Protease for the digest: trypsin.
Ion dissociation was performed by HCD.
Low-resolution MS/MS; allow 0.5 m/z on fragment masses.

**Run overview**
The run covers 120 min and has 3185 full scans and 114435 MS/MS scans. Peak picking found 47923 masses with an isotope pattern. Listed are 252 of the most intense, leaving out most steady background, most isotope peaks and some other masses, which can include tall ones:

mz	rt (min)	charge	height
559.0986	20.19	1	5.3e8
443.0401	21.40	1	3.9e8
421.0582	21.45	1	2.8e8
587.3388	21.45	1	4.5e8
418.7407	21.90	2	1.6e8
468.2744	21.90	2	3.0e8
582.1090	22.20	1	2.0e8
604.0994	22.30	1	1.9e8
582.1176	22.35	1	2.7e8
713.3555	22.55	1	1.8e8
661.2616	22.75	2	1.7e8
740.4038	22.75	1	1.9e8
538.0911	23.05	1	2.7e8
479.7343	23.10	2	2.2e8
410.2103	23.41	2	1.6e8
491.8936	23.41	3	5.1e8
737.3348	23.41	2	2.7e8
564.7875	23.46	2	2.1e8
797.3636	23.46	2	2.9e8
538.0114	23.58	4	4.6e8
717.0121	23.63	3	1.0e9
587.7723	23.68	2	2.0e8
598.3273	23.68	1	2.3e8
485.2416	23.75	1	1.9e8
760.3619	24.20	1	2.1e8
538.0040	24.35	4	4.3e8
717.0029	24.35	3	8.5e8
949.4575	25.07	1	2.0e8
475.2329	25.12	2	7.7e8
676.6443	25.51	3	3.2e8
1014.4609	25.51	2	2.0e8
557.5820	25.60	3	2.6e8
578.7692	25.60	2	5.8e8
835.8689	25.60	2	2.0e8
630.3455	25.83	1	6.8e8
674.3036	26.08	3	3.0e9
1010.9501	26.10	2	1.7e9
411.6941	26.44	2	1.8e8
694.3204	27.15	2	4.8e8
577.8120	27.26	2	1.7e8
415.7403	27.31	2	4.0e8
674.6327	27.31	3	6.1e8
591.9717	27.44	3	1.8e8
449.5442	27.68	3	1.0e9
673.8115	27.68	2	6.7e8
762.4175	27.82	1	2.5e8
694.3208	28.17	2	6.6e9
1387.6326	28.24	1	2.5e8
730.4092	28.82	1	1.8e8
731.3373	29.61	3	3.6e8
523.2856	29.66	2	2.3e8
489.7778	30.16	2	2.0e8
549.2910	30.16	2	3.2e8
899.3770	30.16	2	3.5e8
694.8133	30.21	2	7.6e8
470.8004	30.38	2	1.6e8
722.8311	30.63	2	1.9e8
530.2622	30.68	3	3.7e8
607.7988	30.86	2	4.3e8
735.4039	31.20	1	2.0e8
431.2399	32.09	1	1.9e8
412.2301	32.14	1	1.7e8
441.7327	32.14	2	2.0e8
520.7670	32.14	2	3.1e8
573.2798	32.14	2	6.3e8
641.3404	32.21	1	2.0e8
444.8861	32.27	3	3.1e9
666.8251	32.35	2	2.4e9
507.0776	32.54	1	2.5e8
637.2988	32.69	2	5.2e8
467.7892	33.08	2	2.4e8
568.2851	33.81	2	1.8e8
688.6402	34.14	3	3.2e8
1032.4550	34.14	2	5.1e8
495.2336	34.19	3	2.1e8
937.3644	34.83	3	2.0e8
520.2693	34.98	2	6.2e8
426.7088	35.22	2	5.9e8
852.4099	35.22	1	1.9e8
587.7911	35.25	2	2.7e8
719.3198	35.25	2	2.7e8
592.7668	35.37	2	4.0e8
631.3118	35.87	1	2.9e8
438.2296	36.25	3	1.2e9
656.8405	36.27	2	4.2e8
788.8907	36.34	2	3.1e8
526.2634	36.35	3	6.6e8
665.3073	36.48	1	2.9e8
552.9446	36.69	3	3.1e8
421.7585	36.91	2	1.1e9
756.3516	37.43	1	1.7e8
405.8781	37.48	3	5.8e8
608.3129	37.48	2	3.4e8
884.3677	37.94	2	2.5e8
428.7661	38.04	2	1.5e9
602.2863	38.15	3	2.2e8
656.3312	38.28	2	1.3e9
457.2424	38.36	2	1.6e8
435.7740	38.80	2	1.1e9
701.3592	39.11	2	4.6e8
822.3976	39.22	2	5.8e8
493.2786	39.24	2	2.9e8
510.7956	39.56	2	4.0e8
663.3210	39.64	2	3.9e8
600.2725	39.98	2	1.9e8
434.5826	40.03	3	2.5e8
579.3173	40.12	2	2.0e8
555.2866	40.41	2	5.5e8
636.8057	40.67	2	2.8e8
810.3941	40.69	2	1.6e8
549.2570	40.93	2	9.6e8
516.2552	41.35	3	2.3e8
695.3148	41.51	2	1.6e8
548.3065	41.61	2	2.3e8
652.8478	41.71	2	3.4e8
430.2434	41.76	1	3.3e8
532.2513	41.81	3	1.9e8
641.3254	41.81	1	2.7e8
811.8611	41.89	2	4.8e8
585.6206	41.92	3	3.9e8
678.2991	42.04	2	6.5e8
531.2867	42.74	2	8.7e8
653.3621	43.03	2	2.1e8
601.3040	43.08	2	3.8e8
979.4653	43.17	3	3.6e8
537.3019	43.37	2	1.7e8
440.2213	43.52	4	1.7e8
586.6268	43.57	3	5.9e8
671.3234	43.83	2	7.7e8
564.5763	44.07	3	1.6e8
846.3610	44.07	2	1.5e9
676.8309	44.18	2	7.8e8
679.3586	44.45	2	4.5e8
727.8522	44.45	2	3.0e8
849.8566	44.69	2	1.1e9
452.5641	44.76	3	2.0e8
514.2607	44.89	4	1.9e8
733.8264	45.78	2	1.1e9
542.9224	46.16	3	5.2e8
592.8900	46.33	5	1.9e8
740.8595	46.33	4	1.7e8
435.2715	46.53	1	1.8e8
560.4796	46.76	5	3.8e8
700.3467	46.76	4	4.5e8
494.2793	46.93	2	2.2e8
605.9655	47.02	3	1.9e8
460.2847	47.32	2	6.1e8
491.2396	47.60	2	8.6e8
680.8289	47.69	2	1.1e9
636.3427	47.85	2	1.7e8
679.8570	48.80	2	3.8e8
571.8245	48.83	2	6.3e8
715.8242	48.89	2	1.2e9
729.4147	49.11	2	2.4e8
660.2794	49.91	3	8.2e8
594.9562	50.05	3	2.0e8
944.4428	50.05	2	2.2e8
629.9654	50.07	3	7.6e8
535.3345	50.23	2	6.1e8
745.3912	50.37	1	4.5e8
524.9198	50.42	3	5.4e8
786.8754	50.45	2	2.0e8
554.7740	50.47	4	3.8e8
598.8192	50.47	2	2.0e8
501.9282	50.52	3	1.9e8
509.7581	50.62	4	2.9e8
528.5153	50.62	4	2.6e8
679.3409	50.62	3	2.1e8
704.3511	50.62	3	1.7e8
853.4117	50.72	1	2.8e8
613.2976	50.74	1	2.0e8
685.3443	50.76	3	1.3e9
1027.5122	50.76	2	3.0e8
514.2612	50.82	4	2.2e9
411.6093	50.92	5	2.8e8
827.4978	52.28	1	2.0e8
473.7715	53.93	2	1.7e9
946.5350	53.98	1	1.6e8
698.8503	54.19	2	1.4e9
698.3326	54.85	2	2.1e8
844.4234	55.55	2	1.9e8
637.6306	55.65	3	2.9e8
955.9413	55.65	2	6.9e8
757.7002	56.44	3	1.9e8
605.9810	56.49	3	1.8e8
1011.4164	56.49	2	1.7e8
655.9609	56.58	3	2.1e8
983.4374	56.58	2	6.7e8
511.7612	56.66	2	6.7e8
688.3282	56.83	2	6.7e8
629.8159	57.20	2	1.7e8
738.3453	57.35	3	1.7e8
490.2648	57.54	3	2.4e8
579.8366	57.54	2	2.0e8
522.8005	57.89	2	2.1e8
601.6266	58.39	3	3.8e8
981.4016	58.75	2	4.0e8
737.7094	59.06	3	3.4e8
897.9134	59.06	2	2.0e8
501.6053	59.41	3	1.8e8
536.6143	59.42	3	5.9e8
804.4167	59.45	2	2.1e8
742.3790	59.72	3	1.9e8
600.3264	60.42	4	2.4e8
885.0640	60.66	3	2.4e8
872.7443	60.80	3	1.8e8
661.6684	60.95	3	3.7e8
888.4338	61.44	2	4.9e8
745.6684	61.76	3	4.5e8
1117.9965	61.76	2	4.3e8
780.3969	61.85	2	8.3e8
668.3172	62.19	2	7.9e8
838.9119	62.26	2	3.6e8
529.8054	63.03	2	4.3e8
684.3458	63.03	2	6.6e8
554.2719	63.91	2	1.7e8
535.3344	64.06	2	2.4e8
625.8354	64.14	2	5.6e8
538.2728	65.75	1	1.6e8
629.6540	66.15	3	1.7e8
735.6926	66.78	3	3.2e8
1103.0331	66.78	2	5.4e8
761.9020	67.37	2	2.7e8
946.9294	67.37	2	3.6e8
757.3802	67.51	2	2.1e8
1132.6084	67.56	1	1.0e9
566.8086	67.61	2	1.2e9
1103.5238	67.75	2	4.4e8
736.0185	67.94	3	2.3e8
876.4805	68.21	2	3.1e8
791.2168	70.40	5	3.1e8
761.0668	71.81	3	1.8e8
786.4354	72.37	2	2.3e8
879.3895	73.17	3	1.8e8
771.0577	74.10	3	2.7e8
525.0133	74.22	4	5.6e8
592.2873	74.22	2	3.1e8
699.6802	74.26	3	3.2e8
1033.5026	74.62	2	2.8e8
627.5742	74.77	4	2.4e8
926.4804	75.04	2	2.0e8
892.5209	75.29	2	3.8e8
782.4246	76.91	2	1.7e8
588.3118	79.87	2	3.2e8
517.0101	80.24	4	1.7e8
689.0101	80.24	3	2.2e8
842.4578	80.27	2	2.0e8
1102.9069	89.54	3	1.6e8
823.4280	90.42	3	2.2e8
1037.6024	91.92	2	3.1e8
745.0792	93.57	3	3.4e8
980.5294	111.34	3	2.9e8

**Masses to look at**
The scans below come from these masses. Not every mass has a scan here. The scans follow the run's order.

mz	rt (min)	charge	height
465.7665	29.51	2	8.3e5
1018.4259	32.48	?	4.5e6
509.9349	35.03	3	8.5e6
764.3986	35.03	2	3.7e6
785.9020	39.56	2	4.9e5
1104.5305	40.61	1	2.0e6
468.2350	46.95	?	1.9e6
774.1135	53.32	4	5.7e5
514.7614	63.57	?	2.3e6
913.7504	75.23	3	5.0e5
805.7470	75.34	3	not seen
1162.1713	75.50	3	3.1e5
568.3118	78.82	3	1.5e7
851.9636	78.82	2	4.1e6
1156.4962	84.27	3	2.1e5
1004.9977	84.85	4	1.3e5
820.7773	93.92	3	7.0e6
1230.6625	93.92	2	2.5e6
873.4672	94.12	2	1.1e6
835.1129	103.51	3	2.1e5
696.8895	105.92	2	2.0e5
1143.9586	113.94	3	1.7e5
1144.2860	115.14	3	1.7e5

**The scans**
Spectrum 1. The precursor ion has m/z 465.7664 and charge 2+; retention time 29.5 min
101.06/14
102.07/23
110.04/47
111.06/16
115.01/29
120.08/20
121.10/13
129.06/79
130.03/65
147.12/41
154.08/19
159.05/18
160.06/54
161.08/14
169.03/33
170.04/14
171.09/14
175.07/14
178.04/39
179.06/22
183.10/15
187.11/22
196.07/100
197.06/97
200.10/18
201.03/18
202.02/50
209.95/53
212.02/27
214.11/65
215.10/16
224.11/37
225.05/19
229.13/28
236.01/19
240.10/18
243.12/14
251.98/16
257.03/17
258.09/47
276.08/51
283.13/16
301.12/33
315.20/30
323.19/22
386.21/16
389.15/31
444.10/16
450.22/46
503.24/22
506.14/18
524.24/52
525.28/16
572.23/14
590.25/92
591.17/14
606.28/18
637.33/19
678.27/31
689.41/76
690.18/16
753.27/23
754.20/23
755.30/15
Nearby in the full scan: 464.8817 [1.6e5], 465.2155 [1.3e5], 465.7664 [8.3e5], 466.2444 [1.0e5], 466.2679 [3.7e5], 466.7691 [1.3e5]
Assigned peaks:
- 101.06: a1
- 129.06: y1-H2O
- 147.12: y1
- 214.11: a2
- 224.11: b2-H2O
- 276.08: y2
- 323.19: b3-H2O
- 389.15: y3
- 503.24: y4
- 524.24: b5-H2O
- 525.28: b5-H2O 13C
- 572.23: y5-H2O
- 590.25: y5
- 591.17: y5 13C
- 637.33: b6-H2O
- 689.41: y6
Peptide call: QIVSNLEK (tentative); else QLVSNLEK (tentative)
I/L variants: identical fragment masses.

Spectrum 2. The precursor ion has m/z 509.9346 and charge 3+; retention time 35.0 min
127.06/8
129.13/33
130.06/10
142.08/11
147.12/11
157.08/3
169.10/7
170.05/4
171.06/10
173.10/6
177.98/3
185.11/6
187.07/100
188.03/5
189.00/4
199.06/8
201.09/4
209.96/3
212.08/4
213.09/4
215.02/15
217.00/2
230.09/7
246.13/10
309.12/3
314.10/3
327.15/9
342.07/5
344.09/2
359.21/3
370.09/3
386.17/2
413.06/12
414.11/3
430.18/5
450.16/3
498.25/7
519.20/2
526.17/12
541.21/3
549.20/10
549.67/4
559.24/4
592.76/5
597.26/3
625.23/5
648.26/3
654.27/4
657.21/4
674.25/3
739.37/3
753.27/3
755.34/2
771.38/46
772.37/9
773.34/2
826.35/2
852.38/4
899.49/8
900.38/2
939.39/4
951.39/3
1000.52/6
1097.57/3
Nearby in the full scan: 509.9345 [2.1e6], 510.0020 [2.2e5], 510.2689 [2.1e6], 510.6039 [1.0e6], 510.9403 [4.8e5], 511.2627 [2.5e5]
Assigned peaks:
- 129.13: y1-H2O
- 147.12: y1
- 187.07: a2
- 215.02: b2
- 246.13: y2
- 344.09: b3
- 359.21: y3
- 386.17: y7++
- 413.06: b4-H2O
- 414.11: b4-H2O 13C
- 430.18: y4
- 450.16: y8++
- 549.20: y10++
- 559.24: y5
- 592.76: y11++
- 674.25: y6
- 739.37: b7-H2O
- 771.38: y7
- 772.37: y7 13C
- 899.49: y8
- 900.38: y8 13C
- 951.39: b9-H2O
- 1000.52: y9
- 1097.57: y10
Peptide call: DVESPTKPDEALVK (confident)

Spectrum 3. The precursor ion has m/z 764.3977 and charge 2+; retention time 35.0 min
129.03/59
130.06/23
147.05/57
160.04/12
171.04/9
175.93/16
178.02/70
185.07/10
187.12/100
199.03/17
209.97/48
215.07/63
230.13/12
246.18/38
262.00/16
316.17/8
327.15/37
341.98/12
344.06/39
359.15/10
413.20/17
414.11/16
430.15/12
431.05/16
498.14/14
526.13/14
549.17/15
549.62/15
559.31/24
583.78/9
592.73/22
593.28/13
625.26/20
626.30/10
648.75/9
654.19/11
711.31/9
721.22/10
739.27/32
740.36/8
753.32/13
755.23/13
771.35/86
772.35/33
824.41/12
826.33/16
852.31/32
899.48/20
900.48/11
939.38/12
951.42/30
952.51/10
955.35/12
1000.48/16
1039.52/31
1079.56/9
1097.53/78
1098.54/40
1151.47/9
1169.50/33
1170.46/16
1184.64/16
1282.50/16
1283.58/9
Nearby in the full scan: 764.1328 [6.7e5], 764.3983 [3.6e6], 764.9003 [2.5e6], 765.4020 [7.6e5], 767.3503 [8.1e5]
Same neutral mass as scan 2, at another charge and at about the same time. Shared peaks include scan 2's y3, y4, y5, y7, y8, y9, y10 and y11++.
Assigned peaks:
- 129.03: y1-H2O
- 147.05: y1
- 187.12: a2
- 215.07: b2
- 246.18: y2
- 316.17: a3
- 344.06: b3
- 359.15: y3
- 413.20: y4-NH3 or b4-H2O
- 430.15: y4
- 431.05: b4
- 559.31: y5
- 592.73: y11++
- 739.27: b7-H2O
- 755.23: p-H2O++
- 771.35: y7
- 772.35: y7 13C
- 899.48: y8
- 900.48: y8 13C
- 951.42: b9-H2O
- 952.51: b9-H2O 13C
- 1000.48: y9
- 1079.56: y10-H2O
- 1097.53: y10
- 1151.47: b11-H2O
- 1169.50: b11
- 1170.46: b11 13C
- 1184.64: y11
- 1282.50: b12
- 1283.58: b12 13C
Peptide call: DVESPTKPDEALVK (confident)

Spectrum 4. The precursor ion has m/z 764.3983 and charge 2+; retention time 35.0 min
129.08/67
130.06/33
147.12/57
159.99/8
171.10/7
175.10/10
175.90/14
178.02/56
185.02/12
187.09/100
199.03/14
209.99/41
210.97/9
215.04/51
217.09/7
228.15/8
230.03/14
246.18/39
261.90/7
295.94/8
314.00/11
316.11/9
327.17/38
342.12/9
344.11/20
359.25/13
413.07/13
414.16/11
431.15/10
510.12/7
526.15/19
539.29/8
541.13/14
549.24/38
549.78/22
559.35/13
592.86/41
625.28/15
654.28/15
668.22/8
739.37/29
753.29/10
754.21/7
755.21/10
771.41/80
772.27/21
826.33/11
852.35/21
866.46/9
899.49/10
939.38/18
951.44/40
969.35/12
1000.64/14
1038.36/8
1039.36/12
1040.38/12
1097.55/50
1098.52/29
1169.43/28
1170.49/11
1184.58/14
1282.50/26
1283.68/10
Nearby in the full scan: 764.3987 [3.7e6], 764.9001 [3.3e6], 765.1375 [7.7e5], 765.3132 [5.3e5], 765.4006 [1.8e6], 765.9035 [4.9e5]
Same neutral mass as scan 2, in a different charge state and at about the same time. The peaks in common include scan 2's y3, y5, y7, y8, y9, y10, y10++ and y11++.
Assigned peaks:
- 129.08: y1-H2O
- 147.12: y1
- 187.09: a2
- 215.04: b2
- 228.15: y2-H2O
- 246.18: y2
- 316.11: a3
- 342.12: y3-NH3
- 344.11: b3
- 359.25: y3
- 413.07: b4-H2O
- 431.15: b4
- 510.12: b5-H2O
- 549.24: y10++
- 559.35: y5
- 592.86: y11++
- 739.37: b7-H2O
- 755.21: p-H2O++
- 771.41: y7
- 772.27: y7 13C
- 899.49: y8
- 951.44: b9-H2O
- 969.35: b9
- 1000.64: y9
- 1097.55: y10
- 1169.43: b11
- 1170.49: b11 13C
- 1184.58: y11
- 1282.50: b12
- 1283.68: b12 13C
Peptide call: DVESPTKPDEALVK (confident)

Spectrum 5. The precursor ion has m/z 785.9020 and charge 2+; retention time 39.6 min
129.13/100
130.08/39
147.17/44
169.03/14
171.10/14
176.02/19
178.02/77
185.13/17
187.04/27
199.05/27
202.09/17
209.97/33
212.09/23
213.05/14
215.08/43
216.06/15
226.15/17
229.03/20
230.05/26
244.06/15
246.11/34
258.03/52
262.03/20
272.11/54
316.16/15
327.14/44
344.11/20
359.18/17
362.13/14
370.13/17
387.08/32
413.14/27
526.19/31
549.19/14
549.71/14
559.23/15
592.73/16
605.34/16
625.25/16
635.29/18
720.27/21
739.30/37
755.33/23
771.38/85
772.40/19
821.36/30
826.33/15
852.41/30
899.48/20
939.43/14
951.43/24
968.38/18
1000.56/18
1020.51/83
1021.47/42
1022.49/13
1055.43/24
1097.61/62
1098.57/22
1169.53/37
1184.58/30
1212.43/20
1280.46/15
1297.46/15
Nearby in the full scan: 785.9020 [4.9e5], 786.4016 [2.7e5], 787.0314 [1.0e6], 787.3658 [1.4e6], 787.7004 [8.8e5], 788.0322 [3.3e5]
Assigned peaks: none
Peptide call: none found

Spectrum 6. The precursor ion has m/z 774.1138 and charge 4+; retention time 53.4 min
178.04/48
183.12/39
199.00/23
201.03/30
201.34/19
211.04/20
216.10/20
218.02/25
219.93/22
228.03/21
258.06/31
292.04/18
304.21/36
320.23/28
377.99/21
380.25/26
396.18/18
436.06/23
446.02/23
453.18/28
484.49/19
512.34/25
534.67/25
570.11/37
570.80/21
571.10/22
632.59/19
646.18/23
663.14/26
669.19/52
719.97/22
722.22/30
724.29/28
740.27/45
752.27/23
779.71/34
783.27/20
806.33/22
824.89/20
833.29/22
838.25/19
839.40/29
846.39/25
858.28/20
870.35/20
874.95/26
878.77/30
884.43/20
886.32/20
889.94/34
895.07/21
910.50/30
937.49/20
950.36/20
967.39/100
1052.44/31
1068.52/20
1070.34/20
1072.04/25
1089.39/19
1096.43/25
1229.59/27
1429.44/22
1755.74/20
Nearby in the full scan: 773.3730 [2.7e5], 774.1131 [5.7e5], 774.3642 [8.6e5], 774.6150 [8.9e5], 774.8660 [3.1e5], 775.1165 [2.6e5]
Assigned peaks:
- 304.21: y2
- 453.18: b4
- 484.49: y9++
- 534.67: y10++
- 570.11: y4
- 669.19: y5
- 740.27: y6
- 833.29: b14++
- 839.40: y7
- 878.77: y16++
- 910.50: y8
- 950.36: y9-NH3
- 967.39: y9
- 1068.52: y10
- 1429.44: y13
- 1755.74: y16
Peptide call: [+42.0106]-AEPLLSEYQHQPQTSNC[+57.0215]TGAVAVHEER (fairly confident)

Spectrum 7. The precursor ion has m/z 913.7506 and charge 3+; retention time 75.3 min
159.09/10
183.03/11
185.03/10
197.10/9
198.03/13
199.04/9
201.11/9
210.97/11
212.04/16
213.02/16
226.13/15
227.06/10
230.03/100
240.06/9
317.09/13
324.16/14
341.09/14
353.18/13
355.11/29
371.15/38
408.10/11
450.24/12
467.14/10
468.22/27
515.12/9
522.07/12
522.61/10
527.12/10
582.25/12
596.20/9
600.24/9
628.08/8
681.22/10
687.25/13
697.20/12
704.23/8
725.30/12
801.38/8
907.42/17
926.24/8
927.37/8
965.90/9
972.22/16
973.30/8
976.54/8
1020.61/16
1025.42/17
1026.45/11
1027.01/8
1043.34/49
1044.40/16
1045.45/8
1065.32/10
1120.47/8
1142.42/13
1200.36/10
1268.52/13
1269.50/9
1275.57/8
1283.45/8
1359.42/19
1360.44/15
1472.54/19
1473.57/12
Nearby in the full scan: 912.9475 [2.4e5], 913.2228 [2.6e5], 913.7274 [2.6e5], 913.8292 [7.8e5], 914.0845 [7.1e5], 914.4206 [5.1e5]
Assigned peaks:
- 212.04: y2-H2O
- 213.02: y2-NH3
- 230.03: y2
- 408.10: b3-H2O
- 522.07: b9++
- 527.12: b4
- 600.24: b11++
- 687.25: b5
- 972.22: b8
- 973.30: b8 13C
- 1025.42: b18-H2O++ or b9-H2O
- 1027.01: y19++
- 1043.34: b9
- 1044.40: b9 13C
- 1142.42: b10
- 1359.42: b12
- 1360.44: b12 13C
- 1472.54: b13
- 1473.57: b13 13C
Peptide call: HQC[+57.0215]TC[+57.0215]IDGAVGC[+57.0215]IPLC[+57.0215]PQELSLPN (fairly confident)

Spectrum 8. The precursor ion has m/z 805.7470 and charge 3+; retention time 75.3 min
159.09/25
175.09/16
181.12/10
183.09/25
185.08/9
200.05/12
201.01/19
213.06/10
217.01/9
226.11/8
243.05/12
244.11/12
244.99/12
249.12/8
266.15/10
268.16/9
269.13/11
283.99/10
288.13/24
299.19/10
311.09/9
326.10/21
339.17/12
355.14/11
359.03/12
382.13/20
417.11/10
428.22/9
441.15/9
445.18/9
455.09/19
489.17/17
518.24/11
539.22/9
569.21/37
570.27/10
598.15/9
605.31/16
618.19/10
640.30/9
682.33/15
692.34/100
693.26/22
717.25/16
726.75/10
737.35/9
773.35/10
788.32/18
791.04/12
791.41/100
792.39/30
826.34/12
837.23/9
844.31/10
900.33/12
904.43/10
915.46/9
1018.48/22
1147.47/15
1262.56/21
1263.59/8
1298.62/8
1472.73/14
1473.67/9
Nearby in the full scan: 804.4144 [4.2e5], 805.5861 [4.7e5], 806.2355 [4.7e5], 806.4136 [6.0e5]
Assigned peaks:
- 175.09: y1
- 200.05: b3
- 269.13: b4-H2O
- 288.13: y2
- 382.13: b5-H2O
- 417.11: y3
- 518.24: y4
- 598.15: b7-H2O
- 605.31: y5
- 692.34: y6
- 693.26: y6 13C
- 737.35: y13++
- 773.35: y7-H2O
- 791.41: y7
- 792.39: y7 13C
- 826.34: b9-H2O
- 844.31: b9 or y15++
- 900.33: y16++
- 904.43: y8
- 915.46: a10
- 1018.48: y9
- 1147.47: y10
- 1262.56: y11
- 1263.59: y11 13C
- 1472.73: y13
- 1473.67: y13 13C
Peptide call: GAASLSEIDVPLDENIVSSTEIR (confident)

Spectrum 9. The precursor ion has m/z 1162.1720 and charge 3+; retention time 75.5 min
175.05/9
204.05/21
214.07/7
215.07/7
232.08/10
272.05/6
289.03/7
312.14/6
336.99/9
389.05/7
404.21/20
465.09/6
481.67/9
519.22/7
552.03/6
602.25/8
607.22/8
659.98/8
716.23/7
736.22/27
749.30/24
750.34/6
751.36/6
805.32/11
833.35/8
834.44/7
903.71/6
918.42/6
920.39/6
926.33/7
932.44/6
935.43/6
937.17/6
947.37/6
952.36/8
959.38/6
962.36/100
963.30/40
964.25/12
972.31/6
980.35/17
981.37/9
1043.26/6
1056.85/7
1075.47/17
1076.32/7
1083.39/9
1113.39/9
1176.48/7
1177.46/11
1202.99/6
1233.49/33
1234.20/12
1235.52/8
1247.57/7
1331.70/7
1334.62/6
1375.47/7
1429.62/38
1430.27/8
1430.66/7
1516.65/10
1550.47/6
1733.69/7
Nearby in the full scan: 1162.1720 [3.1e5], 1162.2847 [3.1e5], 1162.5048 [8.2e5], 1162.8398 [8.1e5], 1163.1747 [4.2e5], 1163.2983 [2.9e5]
Assigned peaks:
- 175.05: y1
- 204.05: a2
- 215.07: y2-NH3
- 232.08: y2
- 404.21: y4
- 481.67: y9++ or b8-H2O++
- 519.22: y5
- 736.22: y7
- 805.32: a7
- 833.35: b7
- 947.37: y18++
- 952.36: a8
- 962.36: y9
- 963.30: y9 13C
- 980.35: b8
- 981.37: b8 13C
- 1075.47: y10
- 1076.32: y10 13C
- 1176.48: y11
- 1233.49: y12
- 1429.62: y14
- 1516.65: y15
Peptide call: C[+57.0215]APGYFHFPLC[+57.0215]QLC[+57.0215]GC[+57.0215]SPVGTLPEGC[+57.0215]DATGR (confident)

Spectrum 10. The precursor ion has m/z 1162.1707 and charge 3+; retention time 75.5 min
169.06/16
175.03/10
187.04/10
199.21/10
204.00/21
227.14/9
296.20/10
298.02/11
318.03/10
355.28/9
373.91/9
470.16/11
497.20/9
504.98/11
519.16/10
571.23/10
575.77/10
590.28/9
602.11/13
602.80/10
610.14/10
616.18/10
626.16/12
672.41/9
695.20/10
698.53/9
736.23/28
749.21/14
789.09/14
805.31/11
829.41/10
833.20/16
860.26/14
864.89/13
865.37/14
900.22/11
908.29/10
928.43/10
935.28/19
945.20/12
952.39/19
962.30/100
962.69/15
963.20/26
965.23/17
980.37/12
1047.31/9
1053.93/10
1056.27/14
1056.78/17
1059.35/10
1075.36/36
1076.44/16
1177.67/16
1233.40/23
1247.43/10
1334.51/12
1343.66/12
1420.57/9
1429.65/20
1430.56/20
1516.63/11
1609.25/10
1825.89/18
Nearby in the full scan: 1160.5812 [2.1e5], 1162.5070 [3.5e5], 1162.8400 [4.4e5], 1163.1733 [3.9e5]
Same precursor as scan 9 and at about the same time. The peaks in common include that scan's y1, y5, y7, y9, y10, y12, y14 and y15.
Assigned peaks:
- 175.03: y1
- 204.00: a2
- 519.16: y5
- 736.23: y7
- 805.31: a7
- 833.20: b7
- 865.37: y8
- 945.20: y9-NH3
- 952.39: a8
- 962.30: y9
- 980.37: b8
- 1075.36: y10
- 1076.44: y10 13C
- 1233.40: y12
- 1429.65: y14
- 1430.56: y14 13C
- 1516.63: y15
Peptide call: C[+57.0215]APGYFHFPLC[+57.0215]QLC[+57.0215]GC[+57.0215]SPVGTLPEGC[+57.0215]DATGR (fairly confident)

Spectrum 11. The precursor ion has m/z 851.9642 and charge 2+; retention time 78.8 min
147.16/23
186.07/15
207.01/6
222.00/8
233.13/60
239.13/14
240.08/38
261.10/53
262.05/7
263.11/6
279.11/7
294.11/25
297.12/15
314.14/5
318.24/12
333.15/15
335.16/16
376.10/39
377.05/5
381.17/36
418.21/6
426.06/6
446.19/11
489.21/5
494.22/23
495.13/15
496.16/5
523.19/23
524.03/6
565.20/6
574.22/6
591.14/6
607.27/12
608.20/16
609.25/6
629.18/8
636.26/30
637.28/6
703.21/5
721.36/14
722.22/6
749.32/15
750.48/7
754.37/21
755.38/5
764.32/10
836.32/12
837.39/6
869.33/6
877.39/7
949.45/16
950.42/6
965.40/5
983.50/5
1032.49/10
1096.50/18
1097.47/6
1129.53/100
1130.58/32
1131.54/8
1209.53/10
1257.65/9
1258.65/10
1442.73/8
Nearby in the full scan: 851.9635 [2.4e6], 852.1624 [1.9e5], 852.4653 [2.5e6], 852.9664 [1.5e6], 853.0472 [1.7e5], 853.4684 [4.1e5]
Assigned peaks:
- 147.16: y1
- 233.13: a2
- 261.10: b2
- 294.11: y2
- 318.24: b3
- 381.17: y3
- 418.21: a4
- 446.19: b4
- 494.22: y4
- 565.20: y9++
- 574.22: b5
- 607.27: y5
- 754.37: y6
- 755.38: y6 13C
- 869.33: y7
- 949.45: b8
- 950.42: b8 13C
- 1032.49: y8
- 1096.50: b9
- 1097.47: b9 13C
- 1129.53: y9
- 1130.58: y9 13C
- 1209.53: b10
- 1257.65: y10
- 1442.73: y12
Peptide call: LFGQKPYDFLLSFK (confident)

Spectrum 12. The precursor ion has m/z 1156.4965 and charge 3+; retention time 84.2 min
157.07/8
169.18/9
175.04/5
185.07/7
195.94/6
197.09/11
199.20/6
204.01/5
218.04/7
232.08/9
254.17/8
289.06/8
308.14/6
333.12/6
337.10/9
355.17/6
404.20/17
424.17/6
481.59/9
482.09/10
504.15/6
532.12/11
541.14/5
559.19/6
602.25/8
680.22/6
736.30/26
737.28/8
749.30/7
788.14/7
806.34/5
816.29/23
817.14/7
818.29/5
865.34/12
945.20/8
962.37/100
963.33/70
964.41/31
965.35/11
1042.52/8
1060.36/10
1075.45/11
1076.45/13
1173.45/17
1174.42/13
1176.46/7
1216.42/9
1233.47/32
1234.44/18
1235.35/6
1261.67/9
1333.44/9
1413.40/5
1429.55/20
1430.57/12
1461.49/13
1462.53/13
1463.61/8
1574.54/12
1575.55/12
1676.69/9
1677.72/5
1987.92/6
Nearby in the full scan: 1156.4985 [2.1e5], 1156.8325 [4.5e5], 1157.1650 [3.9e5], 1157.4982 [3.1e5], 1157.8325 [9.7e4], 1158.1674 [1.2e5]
Relative to scan 10, the neutral mass is about 17.02 Da lighter. Shared peaks include that scan's y1, y7, y8, y9, y10, y12 and y14. Shifted by that mass: that scan's b7 to 816.29.
Assigned peaks:
- 157.07: y1-H2O
- 175.04: y1
- 185.07: b4++
- 232.08: y2
- 333.12: y3
- 404.20: y4
- 481.59: y9++
- 504.15: a5
- 532.12: b5
- 736.30: y7
- 737.28: y7 13C
- 816.29: b7
- 817.14: b7 13C
- 865.34: y8
- 962.37: y9
- 1060.36: b9
- 1075.45: y10
- 1173.45: b10
- 1174.42: b10 13C
- 1176.46: y11
- 1216.42: y12-NH3
- 1233.47: y12
- 1234.44: y12 13C
- 1333.44: b11
- 1429.55: y14
- 1430.57: y14 13C
- 1461.49: b12
- 1462.53: b12 13C
- 1574.54: b13
- 1575.55: b13 13C
- 1676.69: y16
- 1677.72: y16 13C
Peptide call: C[+39.9949]APGYFHFPLC[+57.0215]QLC[+57.0215]GC[+57.0215]SPVGTLPEGC[+57.0215]DATGR (leaning)

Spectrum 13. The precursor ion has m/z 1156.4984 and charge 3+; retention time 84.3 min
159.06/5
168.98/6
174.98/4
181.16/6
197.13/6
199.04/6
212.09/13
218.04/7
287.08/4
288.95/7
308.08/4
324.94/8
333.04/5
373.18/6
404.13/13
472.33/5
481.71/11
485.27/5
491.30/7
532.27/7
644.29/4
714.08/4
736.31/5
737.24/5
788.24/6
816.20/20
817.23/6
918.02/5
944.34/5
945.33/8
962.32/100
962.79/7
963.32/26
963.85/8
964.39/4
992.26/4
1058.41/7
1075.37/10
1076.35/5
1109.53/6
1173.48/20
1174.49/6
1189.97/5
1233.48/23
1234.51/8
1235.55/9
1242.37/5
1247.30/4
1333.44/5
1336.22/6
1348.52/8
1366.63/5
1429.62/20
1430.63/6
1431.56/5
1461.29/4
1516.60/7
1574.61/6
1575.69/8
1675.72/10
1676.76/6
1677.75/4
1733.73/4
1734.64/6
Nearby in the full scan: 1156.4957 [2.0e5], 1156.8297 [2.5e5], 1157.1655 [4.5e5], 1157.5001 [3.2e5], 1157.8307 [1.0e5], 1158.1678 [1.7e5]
Relative to scan 10, the neutral mass is about 17.02 Da lighter. Shared peaks include scan 10's y1, y7, y9, y10, y12, y14 and y15. Moved by the same mass: that scan's b7 to 816.20.
Assigned peaks:
- 174.98: y1
- 333.04: y3
- 404.13: y4
- 481.71: y9++
- 532.27: b5
- 736.31: y7
- 816.20: b7
- 817.23: b7 13C
- 944.34: y9-H2O
- 945.33: b8-H2O or y9-NH3
- 962.32: y9
- 1058.41: y10-NH3
- 1075.37: y10
- 1076.35: y10 13C
- 1173.48: b10
- 1174.49: b10 13C
- 1233.48: y12
- 1234.51: y12 13C
- 1333.44: b11
- 1366.63: b24++
- 1429.62: y14
- 1430.63: y14 13C
- 1516.60: y15
- 1574.61: b13
- 1733.73: y17
- 1734.64: b14
Peptide call: C[+39.9949]APGYFHFPLC[+57.0215]QLC[+57.0215]GC[+57.0215]SPVGTLPEGC[+57.0215]DATGR (leaning)

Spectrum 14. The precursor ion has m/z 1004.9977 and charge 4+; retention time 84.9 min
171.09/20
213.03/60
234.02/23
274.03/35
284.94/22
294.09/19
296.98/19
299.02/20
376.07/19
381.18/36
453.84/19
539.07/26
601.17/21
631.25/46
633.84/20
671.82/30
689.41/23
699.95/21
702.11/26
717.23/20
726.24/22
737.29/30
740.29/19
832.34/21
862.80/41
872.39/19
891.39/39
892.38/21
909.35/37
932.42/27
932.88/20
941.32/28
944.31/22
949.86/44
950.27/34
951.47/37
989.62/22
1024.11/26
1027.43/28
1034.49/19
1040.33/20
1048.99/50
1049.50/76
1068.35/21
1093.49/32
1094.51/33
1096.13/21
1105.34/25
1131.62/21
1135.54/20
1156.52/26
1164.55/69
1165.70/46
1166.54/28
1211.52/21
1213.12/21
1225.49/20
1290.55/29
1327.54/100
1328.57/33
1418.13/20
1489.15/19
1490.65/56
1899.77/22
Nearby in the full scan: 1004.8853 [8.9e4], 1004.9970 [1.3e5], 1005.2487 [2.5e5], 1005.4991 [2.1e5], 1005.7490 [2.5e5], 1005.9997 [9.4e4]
Assigned peaks:
- 234.02: y2
- 381.18: y3
- 631.25: y5
- 891.39: y7
- 909.35: b8
- 1093.49: b10
- 1164.55: b11
- 1165.70: b11 13C
- 1213.12: b31+++
- 1327.54: b12
- 1328.57: b12 13C
- 1418.13: y23-H2O++
- 1489.15: y25-H2O++
- 1490.65: b13
Peptide call: NSWAVLHTLAAYYPDLPTPEQQQDM[+57.0215]AQFIHLFSK (doubtful); else NSWAVLHTLAAYYPDLPTPE[+57.0215]QQQDMAQFIHLFSK (doubtful)
Too few site-determining ions to place the modification firmly.

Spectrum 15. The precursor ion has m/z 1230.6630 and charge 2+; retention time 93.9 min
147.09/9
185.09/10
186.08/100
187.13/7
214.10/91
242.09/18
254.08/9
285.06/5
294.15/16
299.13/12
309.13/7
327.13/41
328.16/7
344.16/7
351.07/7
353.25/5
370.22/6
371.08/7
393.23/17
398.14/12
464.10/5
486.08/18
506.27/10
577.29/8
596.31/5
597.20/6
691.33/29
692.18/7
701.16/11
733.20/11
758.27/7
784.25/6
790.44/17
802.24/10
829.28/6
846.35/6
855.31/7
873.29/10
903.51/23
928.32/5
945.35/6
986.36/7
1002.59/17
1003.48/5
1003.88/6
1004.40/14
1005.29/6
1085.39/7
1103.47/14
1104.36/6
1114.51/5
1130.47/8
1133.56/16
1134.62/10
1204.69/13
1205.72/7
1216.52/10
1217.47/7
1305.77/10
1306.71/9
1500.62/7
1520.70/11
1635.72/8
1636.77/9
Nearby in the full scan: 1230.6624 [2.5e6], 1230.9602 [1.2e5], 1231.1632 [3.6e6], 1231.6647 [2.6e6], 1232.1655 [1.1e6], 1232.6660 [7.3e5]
Assigned peaks:
- 147.09: y1
- 186.08: a2
- 214.10: b2
- 294.15: y2
- 299.13: a3
- 309.13: b3-H2O
- 327.13: b3
- 393.23: y3
- 506.27: y4
- 577.29: y5
- 691.33: y6
- 692.18: y6 13C
- 790.44: y7
- 903.51: y8
- 1002.59: y9
- 1133.56: y10
- 1134.62: y10 13C
- 1204.69: y11
- 1205.72: y11 13C
- 1305.77: y12
- 1306.71: y12 13C
- 1520.70: y14
- 1635.72: y15
- 1636.77: y15 13C
Peptide call: NVLQPSSVDSQTAMVLVNAIVFK (confident)

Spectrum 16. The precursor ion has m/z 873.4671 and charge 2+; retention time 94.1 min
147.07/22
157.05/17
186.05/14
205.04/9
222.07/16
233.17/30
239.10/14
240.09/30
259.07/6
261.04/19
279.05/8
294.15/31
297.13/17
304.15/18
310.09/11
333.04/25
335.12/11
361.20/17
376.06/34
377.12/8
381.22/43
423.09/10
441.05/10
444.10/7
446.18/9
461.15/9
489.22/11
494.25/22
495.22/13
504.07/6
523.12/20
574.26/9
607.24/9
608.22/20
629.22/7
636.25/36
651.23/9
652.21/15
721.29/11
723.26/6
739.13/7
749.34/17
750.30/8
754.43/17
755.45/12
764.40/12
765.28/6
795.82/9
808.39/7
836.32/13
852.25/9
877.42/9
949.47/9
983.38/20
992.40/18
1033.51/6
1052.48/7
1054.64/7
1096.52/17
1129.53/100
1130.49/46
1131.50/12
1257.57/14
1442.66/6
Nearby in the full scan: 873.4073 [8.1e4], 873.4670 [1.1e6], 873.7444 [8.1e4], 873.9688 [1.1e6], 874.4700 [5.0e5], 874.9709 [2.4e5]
Compared with scan 11, this peptide measures about 43.01 Da heavier. Recurring here: scan 11's y2, y3, y4, y5, y6, y9, y10 and y12. Moved by the same mass: that scan's b2 to 304.15, b3 to 361.20, b4 to 489.22, b8 to 992.40.
Assigned peaks:
- 147.07: y1
- 157.05: b1
- 294.15: y2
- 304.15: b2
- 333.04: a3
- 361.20: b3
- 381.22: y3
- 461.15: a4
- 489.22: b4
- 494.25: y4
- 607.24: y5
- 629.22: y10++
- 754.43: y6
- 877.42: b7
- 992.40: b8
- 1129.53: y9
- 1130.49: y9 13C
- 1257.57: y10
- 1442.66: y12
Peptide call: [+43.0058]-LFGQKPYDFLLSFK (fairly confident)

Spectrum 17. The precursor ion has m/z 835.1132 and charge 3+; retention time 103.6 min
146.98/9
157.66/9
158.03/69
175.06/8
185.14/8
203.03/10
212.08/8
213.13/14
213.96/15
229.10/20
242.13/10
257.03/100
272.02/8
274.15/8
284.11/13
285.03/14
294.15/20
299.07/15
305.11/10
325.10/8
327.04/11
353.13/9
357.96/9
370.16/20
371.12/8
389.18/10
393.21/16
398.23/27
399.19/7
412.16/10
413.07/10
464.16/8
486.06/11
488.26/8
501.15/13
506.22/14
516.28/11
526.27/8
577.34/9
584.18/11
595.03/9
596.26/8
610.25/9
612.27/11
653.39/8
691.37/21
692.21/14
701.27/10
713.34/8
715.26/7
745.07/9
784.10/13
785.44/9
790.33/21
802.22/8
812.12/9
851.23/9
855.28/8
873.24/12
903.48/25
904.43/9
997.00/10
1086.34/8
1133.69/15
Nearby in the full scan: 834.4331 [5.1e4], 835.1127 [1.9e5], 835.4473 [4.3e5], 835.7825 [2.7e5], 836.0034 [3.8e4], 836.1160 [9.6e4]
Compared with scan 15, this peptide measures about 43.01 Da heavier. Shared peaks include that scan's y2, y3, y4, y5, y6, y7, y8 and y10. Shifted by that mass: that scan's b2 to 257.03, b3 to 370.16.
Assigned peaks:
- 146.98: y1
- 158.03: b1
- 229.10: a2
- 257.03: b2
- 294.15: y2
- 353.13: b3-NH3
- 370.16: b3
- 393.21: y3
- 488.26: y4-H2O
- 506.22: y4
- 577.34: y5
- 653.39: y12++
- 691.37: y6
- 790.33: y7
- 903.48: y8
- 904.43: y8 13C
- 1133.69: y10
Peptide call: [+43.0058]-NVLQPSSVDSQTAMVLVNAIVFK (fairly confident)

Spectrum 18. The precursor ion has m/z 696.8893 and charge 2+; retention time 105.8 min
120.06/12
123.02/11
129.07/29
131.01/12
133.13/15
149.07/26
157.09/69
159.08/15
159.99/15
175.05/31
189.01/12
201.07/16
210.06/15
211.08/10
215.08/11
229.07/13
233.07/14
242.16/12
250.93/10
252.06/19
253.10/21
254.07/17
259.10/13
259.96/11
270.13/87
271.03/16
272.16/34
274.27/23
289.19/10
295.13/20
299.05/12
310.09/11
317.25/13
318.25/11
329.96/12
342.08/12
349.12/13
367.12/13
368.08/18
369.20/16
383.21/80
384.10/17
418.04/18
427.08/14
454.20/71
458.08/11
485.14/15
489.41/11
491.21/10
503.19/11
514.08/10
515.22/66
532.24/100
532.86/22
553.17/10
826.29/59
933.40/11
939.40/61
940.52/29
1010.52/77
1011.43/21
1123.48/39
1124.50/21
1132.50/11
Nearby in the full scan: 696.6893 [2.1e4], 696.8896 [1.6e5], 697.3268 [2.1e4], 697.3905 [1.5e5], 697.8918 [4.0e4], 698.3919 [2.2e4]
Assigned peaks:
- 129.07: a1
- 157.09: y1-H2O
- 175.05: y1
- 242.16: a2
- 252.06: b2-H2O
- 253.10: b2-NH3
- 270.13: b2
- 295.13: y2-NH3
- 383.21: y3
- 384.10: y3 13C
- 454.20: y4
- 939.40: y8
- 940.52: y8 13C
- 1010.52: b9
- 1011.43: b9 13C
- 1123.48: y10
- 1124.50: y10 13C
Peptide call: RLALEDLQAAHR (fairly confident)

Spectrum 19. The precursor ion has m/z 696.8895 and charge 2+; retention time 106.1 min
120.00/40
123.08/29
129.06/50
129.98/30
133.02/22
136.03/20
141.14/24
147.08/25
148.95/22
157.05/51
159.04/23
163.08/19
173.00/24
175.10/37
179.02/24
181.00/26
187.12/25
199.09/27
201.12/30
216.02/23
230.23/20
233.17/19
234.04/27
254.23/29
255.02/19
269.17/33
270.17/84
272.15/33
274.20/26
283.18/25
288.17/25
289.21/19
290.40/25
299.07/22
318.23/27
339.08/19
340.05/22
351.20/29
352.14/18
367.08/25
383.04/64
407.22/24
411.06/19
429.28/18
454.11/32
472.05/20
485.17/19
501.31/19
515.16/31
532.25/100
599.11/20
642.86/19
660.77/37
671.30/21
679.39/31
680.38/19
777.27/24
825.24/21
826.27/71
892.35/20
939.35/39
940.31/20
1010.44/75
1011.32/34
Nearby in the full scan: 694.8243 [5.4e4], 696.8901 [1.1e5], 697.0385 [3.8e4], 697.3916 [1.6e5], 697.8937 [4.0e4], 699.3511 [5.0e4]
Assigned peaks:
- 129.06: a1
- 157.05: y1-H2O
- 175.10: y1
- 270.17: b2
- 383.04: y3
- 454.11: y4 or b4
- 939.35: y8
- 940.31: y8 13C
- 1010.44: b9
- 1011.32: b9 13C
Peptide call: RLALEDLQAAHR (tentative); else GAPGGGGRRPGAARR (doubtful)
The evidence is split between these peptides.

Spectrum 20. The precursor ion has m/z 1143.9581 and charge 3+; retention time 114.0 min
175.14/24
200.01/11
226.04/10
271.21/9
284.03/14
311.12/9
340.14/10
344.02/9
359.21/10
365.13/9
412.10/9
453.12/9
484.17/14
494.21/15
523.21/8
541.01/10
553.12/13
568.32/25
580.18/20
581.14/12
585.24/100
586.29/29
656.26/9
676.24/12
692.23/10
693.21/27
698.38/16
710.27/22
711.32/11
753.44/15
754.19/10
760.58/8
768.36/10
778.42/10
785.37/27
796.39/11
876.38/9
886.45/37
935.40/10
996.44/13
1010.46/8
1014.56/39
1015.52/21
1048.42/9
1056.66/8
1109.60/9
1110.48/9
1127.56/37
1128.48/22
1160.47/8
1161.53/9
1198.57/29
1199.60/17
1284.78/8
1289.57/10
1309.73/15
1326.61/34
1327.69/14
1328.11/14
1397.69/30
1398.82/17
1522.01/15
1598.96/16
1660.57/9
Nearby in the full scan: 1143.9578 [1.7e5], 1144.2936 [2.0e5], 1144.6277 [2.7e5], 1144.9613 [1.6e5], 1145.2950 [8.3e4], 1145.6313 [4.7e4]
Assigned peaks:
- 175.14: y1
- 200.01: b2
- 359.21: y3
- 585.24: y5
- 586.29: y5 13C
- 692.23: b7-H2O
- 693.21: b7-NH3
- 698.38: y6
- 710.27: b7
- 711.32: b7 13C
- 753.44: b14++
- 768.36: y7-NH3
- 785.37: y7
- 886.45: y8
- 935.40: b9
- 996.44: y9-H2O
- 1014.56: y9
- 1015.52: y9 13C
- 1048.42: b10
- 1109.60: y10-H2O
- 1127.56: y10
- 1128.48: y10 13C
- 1161.53: b11
- 1198.57: y11
- 1199.60: y11 13C
- 1289.57: b12
- 1326.61: y12
- 1327.69: y12 13C
- 1397.69: y13
- 1398.82: y13 13C
Peptide call: AQNGPLEPQILQDTLTLSLAQALQTSLPEALR (confident)

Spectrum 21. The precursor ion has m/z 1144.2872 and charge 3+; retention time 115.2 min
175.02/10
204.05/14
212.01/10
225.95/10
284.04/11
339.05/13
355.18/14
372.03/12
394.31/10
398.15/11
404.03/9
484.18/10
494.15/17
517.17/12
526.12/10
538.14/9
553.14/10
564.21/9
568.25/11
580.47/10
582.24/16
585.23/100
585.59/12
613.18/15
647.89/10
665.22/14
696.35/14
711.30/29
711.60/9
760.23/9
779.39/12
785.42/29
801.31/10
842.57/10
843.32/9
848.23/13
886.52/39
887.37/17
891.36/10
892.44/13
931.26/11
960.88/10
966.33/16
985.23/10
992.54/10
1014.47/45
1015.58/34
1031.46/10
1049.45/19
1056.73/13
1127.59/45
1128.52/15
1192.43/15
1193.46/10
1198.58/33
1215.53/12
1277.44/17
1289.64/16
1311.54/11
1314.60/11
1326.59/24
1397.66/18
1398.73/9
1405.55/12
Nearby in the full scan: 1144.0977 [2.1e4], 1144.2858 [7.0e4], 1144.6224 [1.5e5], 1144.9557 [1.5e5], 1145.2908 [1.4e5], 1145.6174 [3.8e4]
Against scan 20, this peptide measures about 0.99 Da heavier. The peaks in common include scan 20's y5, y7, y8, y9, y10, y11, y12 and y13.
Assigned peaks:
- 175.02: y1
- 372.03: b4
- 564.21: b6-H2O or y10++
- 568.25: y5-NH3
- 582.24: b6
- 585.23: y5
- 711.30: b7
- 785.42: y7
- 886.52: y8
- 887.37: y8 13C
- 960.88: b18++
- 1014.47: y9
- 1015.58: y9 13C
- 1031.46: b10-H2O
- 1049.45: b10
- 1127.59: y10
- 1128.52: y10 13C
- 1198.58: y11
- 1314.60: b25-H2O++
- 1326.59: y12
- 1397.66: y13
- 1398.73: y13 13C
- 1405.55: b13
Peptide call: AQN[+0.9840]GPLEPQILQDTLTLSLAQALQTSLPEALR (leaning); else AQ[+0.9840]NGPLEPQILQDTLTLSLAQALQTSLPEALR (doubtful)
Too few site-determining ions to place the modification firmly.

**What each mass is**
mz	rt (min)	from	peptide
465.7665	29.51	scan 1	QIVSNLEK (I or L uncertain)
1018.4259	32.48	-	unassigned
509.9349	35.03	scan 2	DVESPTKPDEALVK
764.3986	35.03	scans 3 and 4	DVESPTKPDEALVK
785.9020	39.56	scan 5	unassigned
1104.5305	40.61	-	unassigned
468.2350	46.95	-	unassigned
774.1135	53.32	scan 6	[+42.0106]-AEPLLSEYQHQPQTSNC[+57.0215]TGAVAVHEER
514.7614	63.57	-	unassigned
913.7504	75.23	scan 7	HQC[+57.0215]TC[+57.0215]IDGAVGC[+57.0215]IPLC[+57.0215]PQELSLPN
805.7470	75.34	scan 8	GAASLSEIDVPLDENIVSSTEIR
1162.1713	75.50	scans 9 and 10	C[+57.0215]APGYFHFPLC[+57.0215]QLC[+57.0215]GC[+57.0215]SPVGTLPEGC[+57.0215]DATGR
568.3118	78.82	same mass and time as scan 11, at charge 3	LFGQKPYDFLLSFK
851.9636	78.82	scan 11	LFGQKPYDFLLSFK
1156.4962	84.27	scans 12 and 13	C[+39.9949]APGYFHFPLC[+57.0215]QLC[+57.0215]GC[+57.0215]SPVGTLPEGC[+57.0215]DATGR (uncertain)
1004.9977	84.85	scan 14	NSWAVLHTLAAYYPDLPTPEQQQDM[+57.0215]AQFIHLFSK (only a guess)
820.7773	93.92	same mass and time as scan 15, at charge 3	NVLQPSSVDSQTAMVLVNAIVFK
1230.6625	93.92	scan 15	NVLQPSSVDSQTAMVLVNAIVFK
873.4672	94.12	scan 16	[+43.0058]-LFGQKPYDFLLSFK
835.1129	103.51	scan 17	[+43.0058]-NVLQPSSVDSQTAMVLVNAIVFK
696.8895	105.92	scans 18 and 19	RLALEDLQAAHR
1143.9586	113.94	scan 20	AQNGPLEPQILQDTLTLSLAQALQTSLPEALR
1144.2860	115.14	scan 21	AQN[+0.9840]GPLEPQILQDTLTLSLAQALQTSLPEALR (site uncertain)